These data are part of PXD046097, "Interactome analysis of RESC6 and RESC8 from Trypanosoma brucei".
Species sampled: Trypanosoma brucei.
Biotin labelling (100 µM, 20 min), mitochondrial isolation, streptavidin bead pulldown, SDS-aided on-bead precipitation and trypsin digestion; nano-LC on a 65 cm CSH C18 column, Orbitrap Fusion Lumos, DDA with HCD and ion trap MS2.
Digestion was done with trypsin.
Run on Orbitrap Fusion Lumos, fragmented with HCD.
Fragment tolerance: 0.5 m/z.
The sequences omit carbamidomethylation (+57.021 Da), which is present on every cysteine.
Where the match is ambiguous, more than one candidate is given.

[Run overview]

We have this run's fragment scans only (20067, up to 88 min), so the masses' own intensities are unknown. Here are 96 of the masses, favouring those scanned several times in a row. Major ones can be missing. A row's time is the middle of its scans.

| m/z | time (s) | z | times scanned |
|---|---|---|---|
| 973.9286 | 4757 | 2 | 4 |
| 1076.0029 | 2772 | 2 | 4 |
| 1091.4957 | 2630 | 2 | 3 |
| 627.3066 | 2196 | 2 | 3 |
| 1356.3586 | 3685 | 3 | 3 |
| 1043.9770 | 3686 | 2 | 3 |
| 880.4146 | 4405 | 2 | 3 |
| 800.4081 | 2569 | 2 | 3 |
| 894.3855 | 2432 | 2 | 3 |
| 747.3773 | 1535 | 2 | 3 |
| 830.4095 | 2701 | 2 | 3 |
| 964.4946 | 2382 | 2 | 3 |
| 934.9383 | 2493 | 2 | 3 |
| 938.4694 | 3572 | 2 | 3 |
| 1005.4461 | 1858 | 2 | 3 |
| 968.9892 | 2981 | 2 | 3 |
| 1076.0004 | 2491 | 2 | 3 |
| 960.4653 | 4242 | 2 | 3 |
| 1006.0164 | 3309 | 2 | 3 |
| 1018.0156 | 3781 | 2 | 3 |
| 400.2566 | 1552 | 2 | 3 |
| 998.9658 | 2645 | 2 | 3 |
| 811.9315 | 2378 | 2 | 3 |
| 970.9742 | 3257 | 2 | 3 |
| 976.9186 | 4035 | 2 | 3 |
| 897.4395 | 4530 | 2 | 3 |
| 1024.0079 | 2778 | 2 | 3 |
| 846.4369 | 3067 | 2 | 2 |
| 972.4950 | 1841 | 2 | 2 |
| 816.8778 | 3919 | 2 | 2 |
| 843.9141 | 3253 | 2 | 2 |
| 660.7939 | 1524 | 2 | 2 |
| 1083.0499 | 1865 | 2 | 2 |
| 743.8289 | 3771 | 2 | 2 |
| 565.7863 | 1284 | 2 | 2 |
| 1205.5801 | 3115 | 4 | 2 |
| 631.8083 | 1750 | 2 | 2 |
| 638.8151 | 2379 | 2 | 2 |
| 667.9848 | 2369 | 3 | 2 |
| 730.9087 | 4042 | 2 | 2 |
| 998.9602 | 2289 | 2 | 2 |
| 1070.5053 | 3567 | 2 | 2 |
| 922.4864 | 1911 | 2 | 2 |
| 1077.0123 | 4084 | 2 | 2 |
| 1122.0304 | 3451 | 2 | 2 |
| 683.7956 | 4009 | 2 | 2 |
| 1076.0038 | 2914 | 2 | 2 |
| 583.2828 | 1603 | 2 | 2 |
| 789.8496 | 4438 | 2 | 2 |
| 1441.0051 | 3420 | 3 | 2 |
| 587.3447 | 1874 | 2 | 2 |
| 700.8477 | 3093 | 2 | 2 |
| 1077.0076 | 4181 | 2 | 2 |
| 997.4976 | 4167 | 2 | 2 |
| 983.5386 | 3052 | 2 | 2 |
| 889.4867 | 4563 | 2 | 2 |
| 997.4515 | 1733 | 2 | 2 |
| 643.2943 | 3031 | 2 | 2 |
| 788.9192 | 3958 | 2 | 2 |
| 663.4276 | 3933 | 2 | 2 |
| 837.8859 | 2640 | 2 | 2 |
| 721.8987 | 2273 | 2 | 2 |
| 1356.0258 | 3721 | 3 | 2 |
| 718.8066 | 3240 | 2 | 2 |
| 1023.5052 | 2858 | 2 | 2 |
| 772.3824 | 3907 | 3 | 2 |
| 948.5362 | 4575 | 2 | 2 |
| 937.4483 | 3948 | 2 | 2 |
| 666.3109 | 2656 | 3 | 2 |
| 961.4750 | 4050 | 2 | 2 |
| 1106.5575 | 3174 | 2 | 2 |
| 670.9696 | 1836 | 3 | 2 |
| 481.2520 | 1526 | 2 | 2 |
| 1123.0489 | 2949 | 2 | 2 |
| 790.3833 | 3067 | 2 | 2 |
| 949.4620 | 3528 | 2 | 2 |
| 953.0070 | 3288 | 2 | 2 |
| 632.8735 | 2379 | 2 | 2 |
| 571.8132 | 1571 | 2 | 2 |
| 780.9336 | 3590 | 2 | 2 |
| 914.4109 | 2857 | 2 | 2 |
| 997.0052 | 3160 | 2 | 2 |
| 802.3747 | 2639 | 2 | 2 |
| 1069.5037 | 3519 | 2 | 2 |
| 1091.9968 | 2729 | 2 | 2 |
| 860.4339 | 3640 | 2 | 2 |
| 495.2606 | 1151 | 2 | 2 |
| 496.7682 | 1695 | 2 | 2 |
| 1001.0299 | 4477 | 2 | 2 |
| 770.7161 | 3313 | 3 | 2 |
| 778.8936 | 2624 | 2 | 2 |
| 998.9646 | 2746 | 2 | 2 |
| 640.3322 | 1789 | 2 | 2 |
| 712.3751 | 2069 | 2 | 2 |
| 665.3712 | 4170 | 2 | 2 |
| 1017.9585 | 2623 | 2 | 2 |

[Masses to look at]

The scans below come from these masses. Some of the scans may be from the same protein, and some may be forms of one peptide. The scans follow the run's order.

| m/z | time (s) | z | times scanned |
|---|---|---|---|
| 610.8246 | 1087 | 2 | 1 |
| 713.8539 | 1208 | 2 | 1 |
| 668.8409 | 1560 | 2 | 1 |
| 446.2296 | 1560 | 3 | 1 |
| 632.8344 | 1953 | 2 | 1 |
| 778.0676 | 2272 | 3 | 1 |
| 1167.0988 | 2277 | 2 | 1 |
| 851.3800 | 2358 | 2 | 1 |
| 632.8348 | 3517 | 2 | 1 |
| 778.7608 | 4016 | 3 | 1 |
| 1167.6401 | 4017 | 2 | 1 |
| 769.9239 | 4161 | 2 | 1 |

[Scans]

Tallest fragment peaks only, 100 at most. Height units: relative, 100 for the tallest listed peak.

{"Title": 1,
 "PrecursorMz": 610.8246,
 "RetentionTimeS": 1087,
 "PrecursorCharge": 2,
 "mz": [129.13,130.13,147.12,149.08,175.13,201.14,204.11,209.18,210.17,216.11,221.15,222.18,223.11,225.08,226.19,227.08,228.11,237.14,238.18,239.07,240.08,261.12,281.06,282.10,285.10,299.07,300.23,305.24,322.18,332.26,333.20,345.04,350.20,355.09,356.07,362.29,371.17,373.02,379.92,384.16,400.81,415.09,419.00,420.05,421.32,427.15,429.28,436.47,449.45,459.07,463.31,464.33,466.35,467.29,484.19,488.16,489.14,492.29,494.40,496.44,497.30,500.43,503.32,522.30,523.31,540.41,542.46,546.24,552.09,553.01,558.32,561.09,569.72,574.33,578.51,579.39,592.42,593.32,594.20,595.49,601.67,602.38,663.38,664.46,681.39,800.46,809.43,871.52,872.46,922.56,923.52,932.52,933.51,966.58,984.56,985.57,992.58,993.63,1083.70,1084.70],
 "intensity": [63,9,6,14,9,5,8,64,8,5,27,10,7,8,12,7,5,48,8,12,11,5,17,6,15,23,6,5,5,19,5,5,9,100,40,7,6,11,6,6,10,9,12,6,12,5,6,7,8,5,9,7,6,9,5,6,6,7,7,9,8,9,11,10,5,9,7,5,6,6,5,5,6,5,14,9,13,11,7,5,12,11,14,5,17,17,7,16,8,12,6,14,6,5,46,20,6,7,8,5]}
Potential peptides:
1. HVIAHAETGTGK (0.99)
Source protein: ATP-dependent DEAD/H RNA helicase, putative (Tb11.02.4920, Q384W4)
Peak assignments: {"209.18": "a2", "129.13": "y1-H2O", "237.14": "b2", "984.56": "y10", "985.57": "y10 isotope", "332.26": "b3-H2O", "800.46": "y8", "871.52": "y9", "663.38": "y7", "592.42": "y6", "421.32": "b4", "400.81": "y8++", "463.31": "y5", "540.41": "b5-H2O", "350.20": "b3", "1083.70": "y11", "872.46": "y9 isotope", "204.11": "y2", "362.29": "y4", "147.12": "y1", "966.58": "y10-H2O", "574.33": "y6-H2O", "305.24": "y3", "664.46": "y7 isotope", "322.18": "a3", "558.32": "b5", "1084.70": "y11 isotope"}

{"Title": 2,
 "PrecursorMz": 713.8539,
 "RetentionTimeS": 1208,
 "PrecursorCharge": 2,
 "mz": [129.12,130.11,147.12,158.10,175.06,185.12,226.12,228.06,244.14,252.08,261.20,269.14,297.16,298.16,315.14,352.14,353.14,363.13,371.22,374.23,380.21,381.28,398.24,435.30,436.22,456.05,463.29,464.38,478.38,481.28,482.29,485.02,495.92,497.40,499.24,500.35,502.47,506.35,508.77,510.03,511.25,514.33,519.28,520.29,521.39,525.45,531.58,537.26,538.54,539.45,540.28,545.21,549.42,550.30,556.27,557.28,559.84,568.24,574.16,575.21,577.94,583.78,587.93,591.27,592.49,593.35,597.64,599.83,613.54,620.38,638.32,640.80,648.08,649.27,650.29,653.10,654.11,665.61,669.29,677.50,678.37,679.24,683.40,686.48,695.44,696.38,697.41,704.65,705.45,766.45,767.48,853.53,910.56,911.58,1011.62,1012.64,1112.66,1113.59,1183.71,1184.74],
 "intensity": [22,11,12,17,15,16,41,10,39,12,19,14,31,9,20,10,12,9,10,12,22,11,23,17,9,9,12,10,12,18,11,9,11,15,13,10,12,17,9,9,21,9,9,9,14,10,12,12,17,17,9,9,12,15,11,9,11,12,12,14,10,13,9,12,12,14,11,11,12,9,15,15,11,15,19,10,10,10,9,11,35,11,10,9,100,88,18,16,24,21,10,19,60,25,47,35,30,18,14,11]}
Potential peptides:
1. ENATTGSAPSHLNK (0.99)
Source protein: DUF4200 domain-containing protein (Tb11.01.6840, Q381R6)
Peak assignments: {"695.44": "y6", "910.56": "y9", "1011.62": "y10", "226.12": "b2-H2O", "244.14": "b2", "678.37": "y6-NH3", "1012.64": "y10 isotope", "297.16": "b3-H2O", "1112.66": "y11", "911.58": "y9 isotope", "398.24": "b4-H2O", "129.12": "y1-H2O", "766.45": "y7", "511.25": "y4", "315.14": "b3", "261.20": "y2", "853.53": "y8", "1113.59": "y11 isotope", "506.35": "y10++", "1183.71": "y12", "499.24": "b5-H2O", "374.23": "y3", "592.49": "y12++", "147.12": "y1", "1184.74": "y12 isotope", "679.24": "y6-NH3 isotope", "556.27": "b6-H2O", "767.48": "y7 isotope"}

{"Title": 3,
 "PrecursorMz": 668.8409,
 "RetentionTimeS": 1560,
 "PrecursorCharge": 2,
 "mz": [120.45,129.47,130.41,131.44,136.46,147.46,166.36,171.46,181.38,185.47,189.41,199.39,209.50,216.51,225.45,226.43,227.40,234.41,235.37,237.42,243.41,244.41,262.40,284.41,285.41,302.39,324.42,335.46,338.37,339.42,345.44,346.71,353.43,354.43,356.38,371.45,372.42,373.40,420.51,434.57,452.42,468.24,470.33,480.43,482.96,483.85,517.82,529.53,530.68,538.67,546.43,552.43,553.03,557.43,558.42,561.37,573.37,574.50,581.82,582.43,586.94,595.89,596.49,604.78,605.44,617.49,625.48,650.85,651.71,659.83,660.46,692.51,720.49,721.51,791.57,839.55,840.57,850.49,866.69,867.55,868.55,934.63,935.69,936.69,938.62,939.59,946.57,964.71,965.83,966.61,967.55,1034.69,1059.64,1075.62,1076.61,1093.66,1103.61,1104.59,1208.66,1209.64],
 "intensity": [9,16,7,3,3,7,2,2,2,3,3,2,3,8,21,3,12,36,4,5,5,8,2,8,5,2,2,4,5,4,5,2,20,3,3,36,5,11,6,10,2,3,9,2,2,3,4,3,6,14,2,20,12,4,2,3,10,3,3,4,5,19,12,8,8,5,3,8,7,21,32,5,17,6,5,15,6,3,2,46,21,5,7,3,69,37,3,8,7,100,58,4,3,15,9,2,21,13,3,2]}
Potential peptides:
1. SREPSYFVHSK (0.99)
Source protein: Paraflagellar rod component (Tb06.4F7.140, Q586B2)
Peak assignments: {"966.61": "b8", "938.62": "a8", "967.55": "b8 isotope", "867.55": "y7", "234.41": "y2", "371.45": "y3", "868.55": "y7 isotope", "659.83": "p-H2O++", "1103.61": "b9", "552.43": "b9++", "353.43": "y3-H2O", "595.89": "b10++", "720.49": "b6", "839.55": "a7", "1075.62": "y9-H2O", "1104.59": "b9 isotope", "373.40": "b3", "434.57": "y7++ or b7++", "470.33": "b4 or y4", "244.41": "b2", "964.71": "y8", "721.51": "b6 isotope", "372.42": "y3 isotope", "692.51": "a6", "617.49": "y5", "557.43": "b5", "625.48": "y10++", "354.43": "y3-H2O isotope", "356.38": "b3-NH3", "946.57": "y8-H2O", "1093.66": "y9"}

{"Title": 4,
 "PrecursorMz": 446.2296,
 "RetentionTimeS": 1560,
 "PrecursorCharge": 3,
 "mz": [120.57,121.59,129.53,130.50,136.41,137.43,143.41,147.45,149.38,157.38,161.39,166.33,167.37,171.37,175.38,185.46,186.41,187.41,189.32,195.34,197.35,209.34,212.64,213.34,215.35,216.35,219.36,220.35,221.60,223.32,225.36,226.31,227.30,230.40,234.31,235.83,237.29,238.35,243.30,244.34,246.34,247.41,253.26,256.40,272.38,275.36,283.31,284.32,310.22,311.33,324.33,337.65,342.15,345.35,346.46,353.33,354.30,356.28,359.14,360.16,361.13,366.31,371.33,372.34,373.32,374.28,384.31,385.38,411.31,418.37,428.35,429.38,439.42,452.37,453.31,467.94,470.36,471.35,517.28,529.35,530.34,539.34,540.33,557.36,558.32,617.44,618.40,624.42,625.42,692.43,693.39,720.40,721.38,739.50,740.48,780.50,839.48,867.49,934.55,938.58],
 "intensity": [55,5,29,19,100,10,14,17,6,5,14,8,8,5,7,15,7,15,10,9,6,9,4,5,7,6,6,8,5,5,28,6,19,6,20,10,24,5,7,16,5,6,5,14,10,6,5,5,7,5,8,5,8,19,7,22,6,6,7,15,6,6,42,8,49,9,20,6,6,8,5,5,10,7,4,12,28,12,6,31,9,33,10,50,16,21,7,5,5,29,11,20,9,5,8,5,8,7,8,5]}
The same neutral mass as scan 3, at another charge and at about the same time. Recurring here: scan 3's b2, b3, b5, b6, y2, y3 and y5.
Potential peptides:
1. SREPSYFVHSK (0.99)
Source protein: Paraflagellar rod component (Tb06.4F7.140, Q586B2)
Peak assignments: {"136.41": "Imm-Y", "557.36": "b5", "373.32": "b3", "371.33": "y3", "539.34": "b5-H2O", "470.36": "y4 or b4", "353.33": "y3-H2O", "617.44": "y5", "234.31": "y2", "720.40": "b6", "345.35": "a3", "558.32": "b5 isotope", "244.34": "b2", "187.41": "b3++", "540.33": "b5-H2O isotope", "235.83": "b4++ or y4++", "721.38": "b6 isotope", "374.28": "b3 isotope", "372.34": "y3 isotope", "618.40": "y5 isotope", "356.28": "b3-NH3", "780.50": "y6"}

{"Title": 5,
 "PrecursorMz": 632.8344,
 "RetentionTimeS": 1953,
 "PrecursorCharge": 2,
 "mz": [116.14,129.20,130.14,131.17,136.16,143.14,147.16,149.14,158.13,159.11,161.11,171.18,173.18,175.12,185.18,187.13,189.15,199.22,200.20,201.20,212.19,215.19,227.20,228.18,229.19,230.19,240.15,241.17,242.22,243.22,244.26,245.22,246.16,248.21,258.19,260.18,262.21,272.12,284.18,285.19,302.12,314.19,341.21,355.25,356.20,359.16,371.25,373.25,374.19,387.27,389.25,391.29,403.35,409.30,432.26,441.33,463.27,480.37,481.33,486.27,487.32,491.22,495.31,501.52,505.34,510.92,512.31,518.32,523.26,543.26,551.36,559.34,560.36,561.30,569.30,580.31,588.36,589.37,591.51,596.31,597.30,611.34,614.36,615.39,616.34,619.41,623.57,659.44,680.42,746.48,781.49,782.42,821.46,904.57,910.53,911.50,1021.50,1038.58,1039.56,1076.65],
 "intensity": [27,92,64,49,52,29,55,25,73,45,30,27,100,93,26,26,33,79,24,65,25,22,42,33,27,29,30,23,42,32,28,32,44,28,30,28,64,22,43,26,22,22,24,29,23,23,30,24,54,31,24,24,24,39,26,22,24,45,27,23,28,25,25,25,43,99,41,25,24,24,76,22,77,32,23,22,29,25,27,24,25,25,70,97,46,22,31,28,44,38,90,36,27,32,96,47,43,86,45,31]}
Potential peptides:
1. ILQETEAAYAR (0.99)
Source protein: DUF4200 domain-containing protein (Tb11.01.6840, Q381R6)
Peak assignments: {"910.53": "y8", "175.12": "y1", "781.49": "y7", "1038.58": "y9", "199.22": "a2", "551.36": "y5", "136.16": "Imm-Y", "911.50": "y8 isotope", "1039.56": "y9 isotope", "480.37": "y4", "680.42": "y6", "246.16": "y2", "227.20": "b2", "409.30": "y3", "782.42": "y7 isotope", "355.25": "b3", "463.27": "y4-NH3", "391.29": "y3-H2O or y7++"}

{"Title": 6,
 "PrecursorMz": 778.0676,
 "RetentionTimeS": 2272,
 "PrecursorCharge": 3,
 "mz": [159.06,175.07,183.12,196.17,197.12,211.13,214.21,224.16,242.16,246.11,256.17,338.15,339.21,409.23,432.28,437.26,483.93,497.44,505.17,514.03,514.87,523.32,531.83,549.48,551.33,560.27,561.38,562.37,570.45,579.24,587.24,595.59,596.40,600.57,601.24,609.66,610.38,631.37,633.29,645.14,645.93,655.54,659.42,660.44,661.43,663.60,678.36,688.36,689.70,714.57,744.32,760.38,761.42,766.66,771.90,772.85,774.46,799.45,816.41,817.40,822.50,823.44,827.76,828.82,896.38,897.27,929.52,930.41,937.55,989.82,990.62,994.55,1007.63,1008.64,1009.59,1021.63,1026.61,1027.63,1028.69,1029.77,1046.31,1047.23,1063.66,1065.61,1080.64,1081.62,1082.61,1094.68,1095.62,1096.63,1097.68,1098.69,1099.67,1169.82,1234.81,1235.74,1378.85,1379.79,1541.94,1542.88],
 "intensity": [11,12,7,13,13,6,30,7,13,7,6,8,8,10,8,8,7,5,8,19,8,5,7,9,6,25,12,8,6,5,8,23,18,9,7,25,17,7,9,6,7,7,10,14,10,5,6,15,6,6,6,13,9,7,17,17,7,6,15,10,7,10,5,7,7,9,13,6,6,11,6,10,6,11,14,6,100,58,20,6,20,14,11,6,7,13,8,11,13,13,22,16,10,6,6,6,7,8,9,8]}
Potential peptides:
1. QILADHLYGSHAPLQQQQER (0.99)
Source protein: Archaic Translocase of outer membrane 14 kDa subunit (Tb11.02.3310, Q385K8)
Peak assignments: {"1026.61": "y8", "1027.63": "y8 isotope", "214.21": "a2", "560.27": "y4", "1097.68": "y9", "1046.31": "y18++", "514.03": "y8++", "688.36": "y5", "816.41": "y6", "660.44": "b6-H2O or y17+++", "1009.59": "y8-NH3", "929.52": "y7", "242.16": "b2", "175.07": "y1", "561.38": "y4 isotope", "1008.64": "y8-H2O", "989.82": "y17++", "817.40": "y6 isotope", "994.55": "b9-NH3", "432.28": "y3", "338.15": "b3-NH3", "1378.85": "y12", "224.16": "b2-H2O", "896.38": "y15++", "774.46": "b7-NH3", "1234.81": "y10", "678.36": "b6", "799.45": "y6-NH3", "930.41": "y7 isotope", "937.55": "b8-NH3", "523.32": "b5-H2O"}

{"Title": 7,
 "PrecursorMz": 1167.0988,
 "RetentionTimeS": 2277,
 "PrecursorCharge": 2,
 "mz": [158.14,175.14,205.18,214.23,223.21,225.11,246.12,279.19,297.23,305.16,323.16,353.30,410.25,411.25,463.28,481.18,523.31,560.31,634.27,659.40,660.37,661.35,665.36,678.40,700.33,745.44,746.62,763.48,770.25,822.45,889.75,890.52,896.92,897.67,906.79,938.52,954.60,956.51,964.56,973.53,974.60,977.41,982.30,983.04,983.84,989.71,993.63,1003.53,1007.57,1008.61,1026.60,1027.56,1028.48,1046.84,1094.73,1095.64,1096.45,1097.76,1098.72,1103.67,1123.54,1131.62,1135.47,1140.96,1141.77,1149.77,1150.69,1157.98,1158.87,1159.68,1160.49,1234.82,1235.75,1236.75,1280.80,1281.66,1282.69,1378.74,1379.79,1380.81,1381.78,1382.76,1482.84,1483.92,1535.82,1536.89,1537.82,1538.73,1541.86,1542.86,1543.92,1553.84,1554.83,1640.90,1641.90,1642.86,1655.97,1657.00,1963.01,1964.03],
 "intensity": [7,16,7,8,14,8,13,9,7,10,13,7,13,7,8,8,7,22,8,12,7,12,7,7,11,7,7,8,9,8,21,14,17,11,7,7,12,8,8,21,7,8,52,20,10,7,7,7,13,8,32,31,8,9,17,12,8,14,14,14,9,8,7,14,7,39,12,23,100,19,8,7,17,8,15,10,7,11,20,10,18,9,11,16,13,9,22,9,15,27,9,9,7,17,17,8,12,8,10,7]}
Potential peptides:
1. QILADHLYGSHAPLQQQQER at M+1 (0.98)
Source protein: Archaic Translocase of outer membrane 14 kDa subunit (Tb11.02.3310, Q385K8)
Peak assignments: {"1026.60": "y8", "1157.98": "p-H2O++", "560.31": "y4", "1235.75": "b11", "175.14": "y1", "1541.86": "y13", "1098.72": "b10", "1097.76": "y9", "954.60": "b8", "661.35": "b6-NH3", "1378.74": "y12", "225.11": "b2-NH3", "214.23": "a2", "763.48": "a7", "1236.75": "b11 isotope", "989.71": "y17++", "678.40": "b6", "158.14": "y1-NH3", "523.31": "b5-H2O", "993.63": "b9-H2O", "1234.82": "y10"}

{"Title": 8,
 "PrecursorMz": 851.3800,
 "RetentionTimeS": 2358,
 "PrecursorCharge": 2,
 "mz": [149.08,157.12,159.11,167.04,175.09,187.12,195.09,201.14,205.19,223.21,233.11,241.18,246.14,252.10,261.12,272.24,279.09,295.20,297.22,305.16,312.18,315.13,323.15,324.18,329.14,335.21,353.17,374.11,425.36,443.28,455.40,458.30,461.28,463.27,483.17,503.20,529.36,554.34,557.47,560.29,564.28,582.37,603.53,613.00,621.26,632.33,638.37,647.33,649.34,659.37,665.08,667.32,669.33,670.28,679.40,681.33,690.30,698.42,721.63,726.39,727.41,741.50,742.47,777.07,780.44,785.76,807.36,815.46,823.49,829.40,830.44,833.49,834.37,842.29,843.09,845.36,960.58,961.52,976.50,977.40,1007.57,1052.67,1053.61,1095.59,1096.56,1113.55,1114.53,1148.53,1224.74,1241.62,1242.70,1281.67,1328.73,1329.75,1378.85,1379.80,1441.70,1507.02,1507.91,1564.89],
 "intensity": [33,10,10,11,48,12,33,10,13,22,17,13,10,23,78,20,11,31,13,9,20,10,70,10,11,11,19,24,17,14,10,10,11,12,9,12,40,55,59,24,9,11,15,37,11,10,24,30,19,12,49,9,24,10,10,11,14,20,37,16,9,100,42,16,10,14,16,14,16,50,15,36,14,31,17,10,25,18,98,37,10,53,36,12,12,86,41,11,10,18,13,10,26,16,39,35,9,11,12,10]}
Potential peptides:
1. MELSQHFCDELHR (0.99)
Source protein: Paraflagellar rod component (Tb06.4F7.140, Q586B2)
Peak assignments: {"976.50": "y7", "1113.55": "y8", "261.12": "b2", "557.47": "y8++", "554.34": "y4", "829.40": "y6", "665.08": "y10++", "175.09": "y1", "1114.53": "y8 isotope", "721.63": "y11++", "977.40": "y7 isotope", "842.29": "p-H2O++", "295.20": "y2-NH3", "1328.73": "y10", "669.33": "y5", "374.11": "b3", "312.18": "y2", "1241.62": "y9", "425.36": "y3", "233.11": "a2", "726.39": "b6", "1329.75": "y10 isotope", "830.44": "y6 isotope", "443.28": "b4-H2O", "1242.70": "y9 isotope", "1148.53": "b9", "461.28": "b4", "670.28": "y5 isotope", "157.12": "y1-H2O", "727.41": "b6 isotope", "1441.70": "y11"}

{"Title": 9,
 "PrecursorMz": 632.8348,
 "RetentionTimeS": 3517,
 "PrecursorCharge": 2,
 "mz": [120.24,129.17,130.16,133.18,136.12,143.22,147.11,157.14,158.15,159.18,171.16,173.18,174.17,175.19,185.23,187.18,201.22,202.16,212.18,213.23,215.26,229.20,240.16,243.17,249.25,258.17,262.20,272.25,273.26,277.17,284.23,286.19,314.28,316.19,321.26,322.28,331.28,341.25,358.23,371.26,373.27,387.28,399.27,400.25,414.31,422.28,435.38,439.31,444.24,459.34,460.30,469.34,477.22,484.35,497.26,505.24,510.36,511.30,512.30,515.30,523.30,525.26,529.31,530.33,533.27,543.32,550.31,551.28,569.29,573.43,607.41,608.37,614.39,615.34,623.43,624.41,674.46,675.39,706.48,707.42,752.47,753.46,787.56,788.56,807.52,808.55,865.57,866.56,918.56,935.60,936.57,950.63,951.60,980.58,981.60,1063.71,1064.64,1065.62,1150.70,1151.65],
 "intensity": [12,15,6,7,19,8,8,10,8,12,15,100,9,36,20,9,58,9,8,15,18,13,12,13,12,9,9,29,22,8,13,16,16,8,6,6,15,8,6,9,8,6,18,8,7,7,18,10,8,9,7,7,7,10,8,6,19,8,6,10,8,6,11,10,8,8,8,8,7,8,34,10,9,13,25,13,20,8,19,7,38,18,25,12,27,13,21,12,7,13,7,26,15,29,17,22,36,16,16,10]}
Potential peptides:
1. SIEQTVGDIFR (0.99)
Source protein: DUF4200 domain-containing protein (Tb11.01.6840, Q381R6)
Peak assignments: {"173.18": "a2", "201.22": "b2", "1064.64": "y9", "175.19": "y1", "607.41": "y5", "807.52": "y7", "706.48": "y6", "435.38": "y3", "1065.62": "y9 isotope", "935.60": "y8", "808.55": "y7 isotope", "120.24": "Imm-F", "608.37": "y5 isotope", "550.31": "y4", "936.57": "y8 isotope", "918.56": "y8-NH3", "707.42": "y6 isotope", "322.28": "y2"}

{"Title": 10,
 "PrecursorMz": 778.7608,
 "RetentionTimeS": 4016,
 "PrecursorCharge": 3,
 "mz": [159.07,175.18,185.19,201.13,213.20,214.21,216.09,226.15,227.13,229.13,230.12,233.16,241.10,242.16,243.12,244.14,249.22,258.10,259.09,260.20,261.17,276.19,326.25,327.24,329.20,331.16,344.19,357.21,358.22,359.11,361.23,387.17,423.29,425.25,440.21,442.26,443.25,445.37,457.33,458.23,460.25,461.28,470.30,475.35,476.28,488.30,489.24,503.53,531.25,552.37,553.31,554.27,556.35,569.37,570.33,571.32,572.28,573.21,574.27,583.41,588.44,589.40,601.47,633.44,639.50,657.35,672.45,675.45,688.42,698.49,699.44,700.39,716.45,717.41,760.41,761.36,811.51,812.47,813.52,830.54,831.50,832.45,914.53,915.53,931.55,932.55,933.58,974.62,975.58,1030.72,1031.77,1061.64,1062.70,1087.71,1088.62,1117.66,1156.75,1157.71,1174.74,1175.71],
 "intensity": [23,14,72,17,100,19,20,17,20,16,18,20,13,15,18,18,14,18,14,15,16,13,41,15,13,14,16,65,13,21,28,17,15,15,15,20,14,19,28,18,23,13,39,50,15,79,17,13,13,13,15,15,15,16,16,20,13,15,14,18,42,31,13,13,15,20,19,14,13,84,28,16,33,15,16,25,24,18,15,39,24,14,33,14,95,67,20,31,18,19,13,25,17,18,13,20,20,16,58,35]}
Potential peptides:
1. VLLFTTQEEVGSVTNQLNTLK (0.99)
Source protein: ATP-dependent DEAD/H RNA helicase, putative (Tb11.02.4920, Q384W4)
Peak assignments: {"213.20": "b2", "931.55": "y8", "698.49": "y6-H2O", "185.19": "a2", "1174.74": "y11", "475.35": "y4", "588.44": "y5", "326.25": "b3", "830.54": "y7", "1175.71": "y11 isotope", "716.45": "y6", "914.53": "b8-H2O or y8-NH3", "361.23": "y3", "457.33": "y4-H2O", "1061.64": "b9 or y19++", "831.50": "y7 isotope", "1117.66": "y10", "1030.72": "y9", "445.37": "a4", "260.20": "y2", "476.28": "y4 isotope", "717.41": "y6 isotope", "556.35": "b5-H2O", "675.45": "b6", "1031.77": "y9 isotope"}

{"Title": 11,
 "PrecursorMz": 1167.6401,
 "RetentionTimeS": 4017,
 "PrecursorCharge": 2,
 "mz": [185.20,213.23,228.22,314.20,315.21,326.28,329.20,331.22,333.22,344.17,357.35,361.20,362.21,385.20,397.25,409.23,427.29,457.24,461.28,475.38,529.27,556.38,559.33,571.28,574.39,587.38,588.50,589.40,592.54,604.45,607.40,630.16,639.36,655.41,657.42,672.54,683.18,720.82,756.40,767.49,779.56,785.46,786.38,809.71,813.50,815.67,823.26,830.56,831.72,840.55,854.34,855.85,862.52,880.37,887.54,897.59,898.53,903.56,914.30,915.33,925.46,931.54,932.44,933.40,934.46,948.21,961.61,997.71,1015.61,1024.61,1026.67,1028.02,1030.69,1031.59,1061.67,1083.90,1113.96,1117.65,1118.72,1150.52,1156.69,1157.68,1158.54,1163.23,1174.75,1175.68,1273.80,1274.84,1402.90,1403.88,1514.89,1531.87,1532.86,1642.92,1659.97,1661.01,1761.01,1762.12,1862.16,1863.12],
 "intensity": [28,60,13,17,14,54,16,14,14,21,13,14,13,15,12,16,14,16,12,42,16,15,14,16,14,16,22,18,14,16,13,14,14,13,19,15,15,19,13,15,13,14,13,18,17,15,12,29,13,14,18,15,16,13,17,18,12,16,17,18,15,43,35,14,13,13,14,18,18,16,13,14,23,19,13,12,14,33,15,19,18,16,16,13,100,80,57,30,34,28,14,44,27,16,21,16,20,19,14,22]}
The same neutral mass as scan 10, in a different charge state and at about the same time. The peaks in common include that scan's y3, y4, y5, y7, y8, y9, y10 and y11.
Potential peptides:
1. VLLFTTQEEVGSVTNQLNTLK (0.99)
Source protein: ATP-dependent DEAD/H RNA helicase, putative (Tb11.02.4920, Q384W4)
Peak assignments: {"1174.75": "y11", "1175.68": "y11 isotope", "213.23": "b2", "1273.80": "y12", "326.28": "b3", "1531.87": "y14", "931.54": "y8", "475.38": "y4", "1402.90": "y13", "1117.65": "y10", "1274.84": "y12 isotope", "830.56": "y7", "185.20": "a2", "1532.86": "y14 isotope", "1030.69": "y9", "588.50": "y5", "1659.97": "y15", "1761.01": "y16", "657.42": "b6-H2O", "1762.12": "y16 isotope", "1031.59": "y9 isotope", "1156.69": "y11-H2O", "813.50": "y7-NH3", "1661.01": "y15 isotope", "1642.92": "y15-NH3", "1118.72": "y10 isotope", "556.38": "b5-H2O", "785.46": "b7-H2O", "1514.89": "y14-NH3", "574.39": "b5", "1862.16": "y17", "361.20": "y3", "1061.67": "b9", "831.72": "y7 isotope"}

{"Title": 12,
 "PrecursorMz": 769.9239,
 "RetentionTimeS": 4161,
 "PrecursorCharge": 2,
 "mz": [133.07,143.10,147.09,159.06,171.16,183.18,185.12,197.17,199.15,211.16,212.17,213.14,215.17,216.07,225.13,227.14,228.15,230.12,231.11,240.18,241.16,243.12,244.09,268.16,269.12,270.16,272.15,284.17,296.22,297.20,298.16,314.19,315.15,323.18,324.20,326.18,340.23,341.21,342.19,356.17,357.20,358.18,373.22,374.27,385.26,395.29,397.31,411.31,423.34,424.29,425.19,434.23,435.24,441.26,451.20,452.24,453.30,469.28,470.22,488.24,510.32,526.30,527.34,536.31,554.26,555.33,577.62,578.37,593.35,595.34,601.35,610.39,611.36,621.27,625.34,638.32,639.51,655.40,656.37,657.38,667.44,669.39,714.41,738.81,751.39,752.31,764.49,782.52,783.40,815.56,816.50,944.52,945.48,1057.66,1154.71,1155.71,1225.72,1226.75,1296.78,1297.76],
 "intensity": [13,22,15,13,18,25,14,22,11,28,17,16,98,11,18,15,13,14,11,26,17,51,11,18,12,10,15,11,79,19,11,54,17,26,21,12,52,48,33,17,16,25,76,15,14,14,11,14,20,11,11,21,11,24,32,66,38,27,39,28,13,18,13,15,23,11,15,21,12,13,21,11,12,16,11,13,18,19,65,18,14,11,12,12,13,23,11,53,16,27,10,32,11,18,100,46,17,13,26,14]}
Potential peptides:
1. EIAAPLETLLDPEK (0.99)
Source protein: ATP-dependent DEAD/H RNA helicase, putative (Tb11.02.4920, Q384W4)
Peak assignments: {"1154.71": "y10", "215.17": "a2", "296.22": "b3-H2O", "373.22": "y3", "314.19": "b3", "243.12": "b2", "1155.71": "y10 isotope", "470.22": "y4-H2O", "944.52": "y8", "488.24": "y4", "815.56": "y7", "1296.78": "y12", "601.35": "y5", "225.13": "b2-H2O", "1057.66": "y9", "356.17": "y3-NH3", "1225.72": "y11", "147.09": "y1", "374.27": "y3 isotope", "385.26": "b4", "1297.76": "y12 isotope", "595.34": "b6", "1226.75": "y11 isotope", "714.41": "y6", "945.48": "y8 isotope", "816.50": "y7 isotope"}

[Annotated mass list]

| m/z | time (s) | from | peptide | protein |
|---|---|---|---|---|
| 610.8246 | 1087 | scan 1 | HVIAHAETGTGK | ATP-dependent DEAD/H RNA helicase, putative (Q384W4) |
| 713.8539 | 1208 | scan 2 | ENATTGSAPSHLNK | DUF4200 domain-containing protein (Q381R6) |
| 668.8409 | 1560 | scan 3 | SREPSYFVHSK | Tb06.4F7.140 |
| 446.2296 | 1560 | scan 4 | SREPSYFVHSK | Tb06.4F7.140 |
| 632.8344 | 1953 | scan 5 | ILQETEAAYAR | DUF4200 domain-containing protein (Q381R6) |
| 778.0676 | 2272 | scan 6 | QILADHLYGSHAPLQQQQER | Archaic Translocase of outer membrane 14 kDa subunit (Q385K8) |
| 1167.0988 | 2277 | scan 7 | QILADHLYGSHAPLQQQQER at M+1 | Archaic Translocase of outer membrane 14 kDa subunit (Q385K8) |
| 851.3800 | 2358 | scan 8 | MELSQHFCDELHR | Tb06.4F7.140 |
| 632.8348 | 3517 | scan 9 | SIEQTVGDIFR | DUF4200 domain-containing protein (Q381R6) |
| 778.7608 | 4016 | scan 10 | VLLFTTQEEVGSVTNQLNTLK | ATP-dependent DEAD/H RNA helicase, putative (Q384W4) |
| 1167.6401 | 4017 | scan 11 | VLLFTTQEEVGSVTNQLNTLK | ATP-dependent DEAD/H RNA helicase, putative (Q384W4) |
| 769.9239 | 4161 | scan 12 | EIAAPLETLLDPEK | ATP-dependent DEAD/H RNA helicase, putative (Q384W4) |

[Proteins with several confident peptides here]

- Scans 1, 10, 11 and 12: 3 peptides of ATP-dependent DEAD/H RNA helicase, putative (Tb11.02.4920, Q384W4). These scans cover residues 137-148, 366-386 and 403-416 of its 550 residues.
- Scans 2, 5 and 9: 3 peptides of DUF4200 domain-containing protein (Tb11.01.6840, Q381R6). These scans cover residues 75-88, 242-252 and 475-485 of its 682 residues.
- Scans 3, 4 and 8: 2 peptides of Paraflagellar rod component (Tb06.4F7.140, Q586B2). These scans cover residues 45-55 and 62-74 of its 115 residues.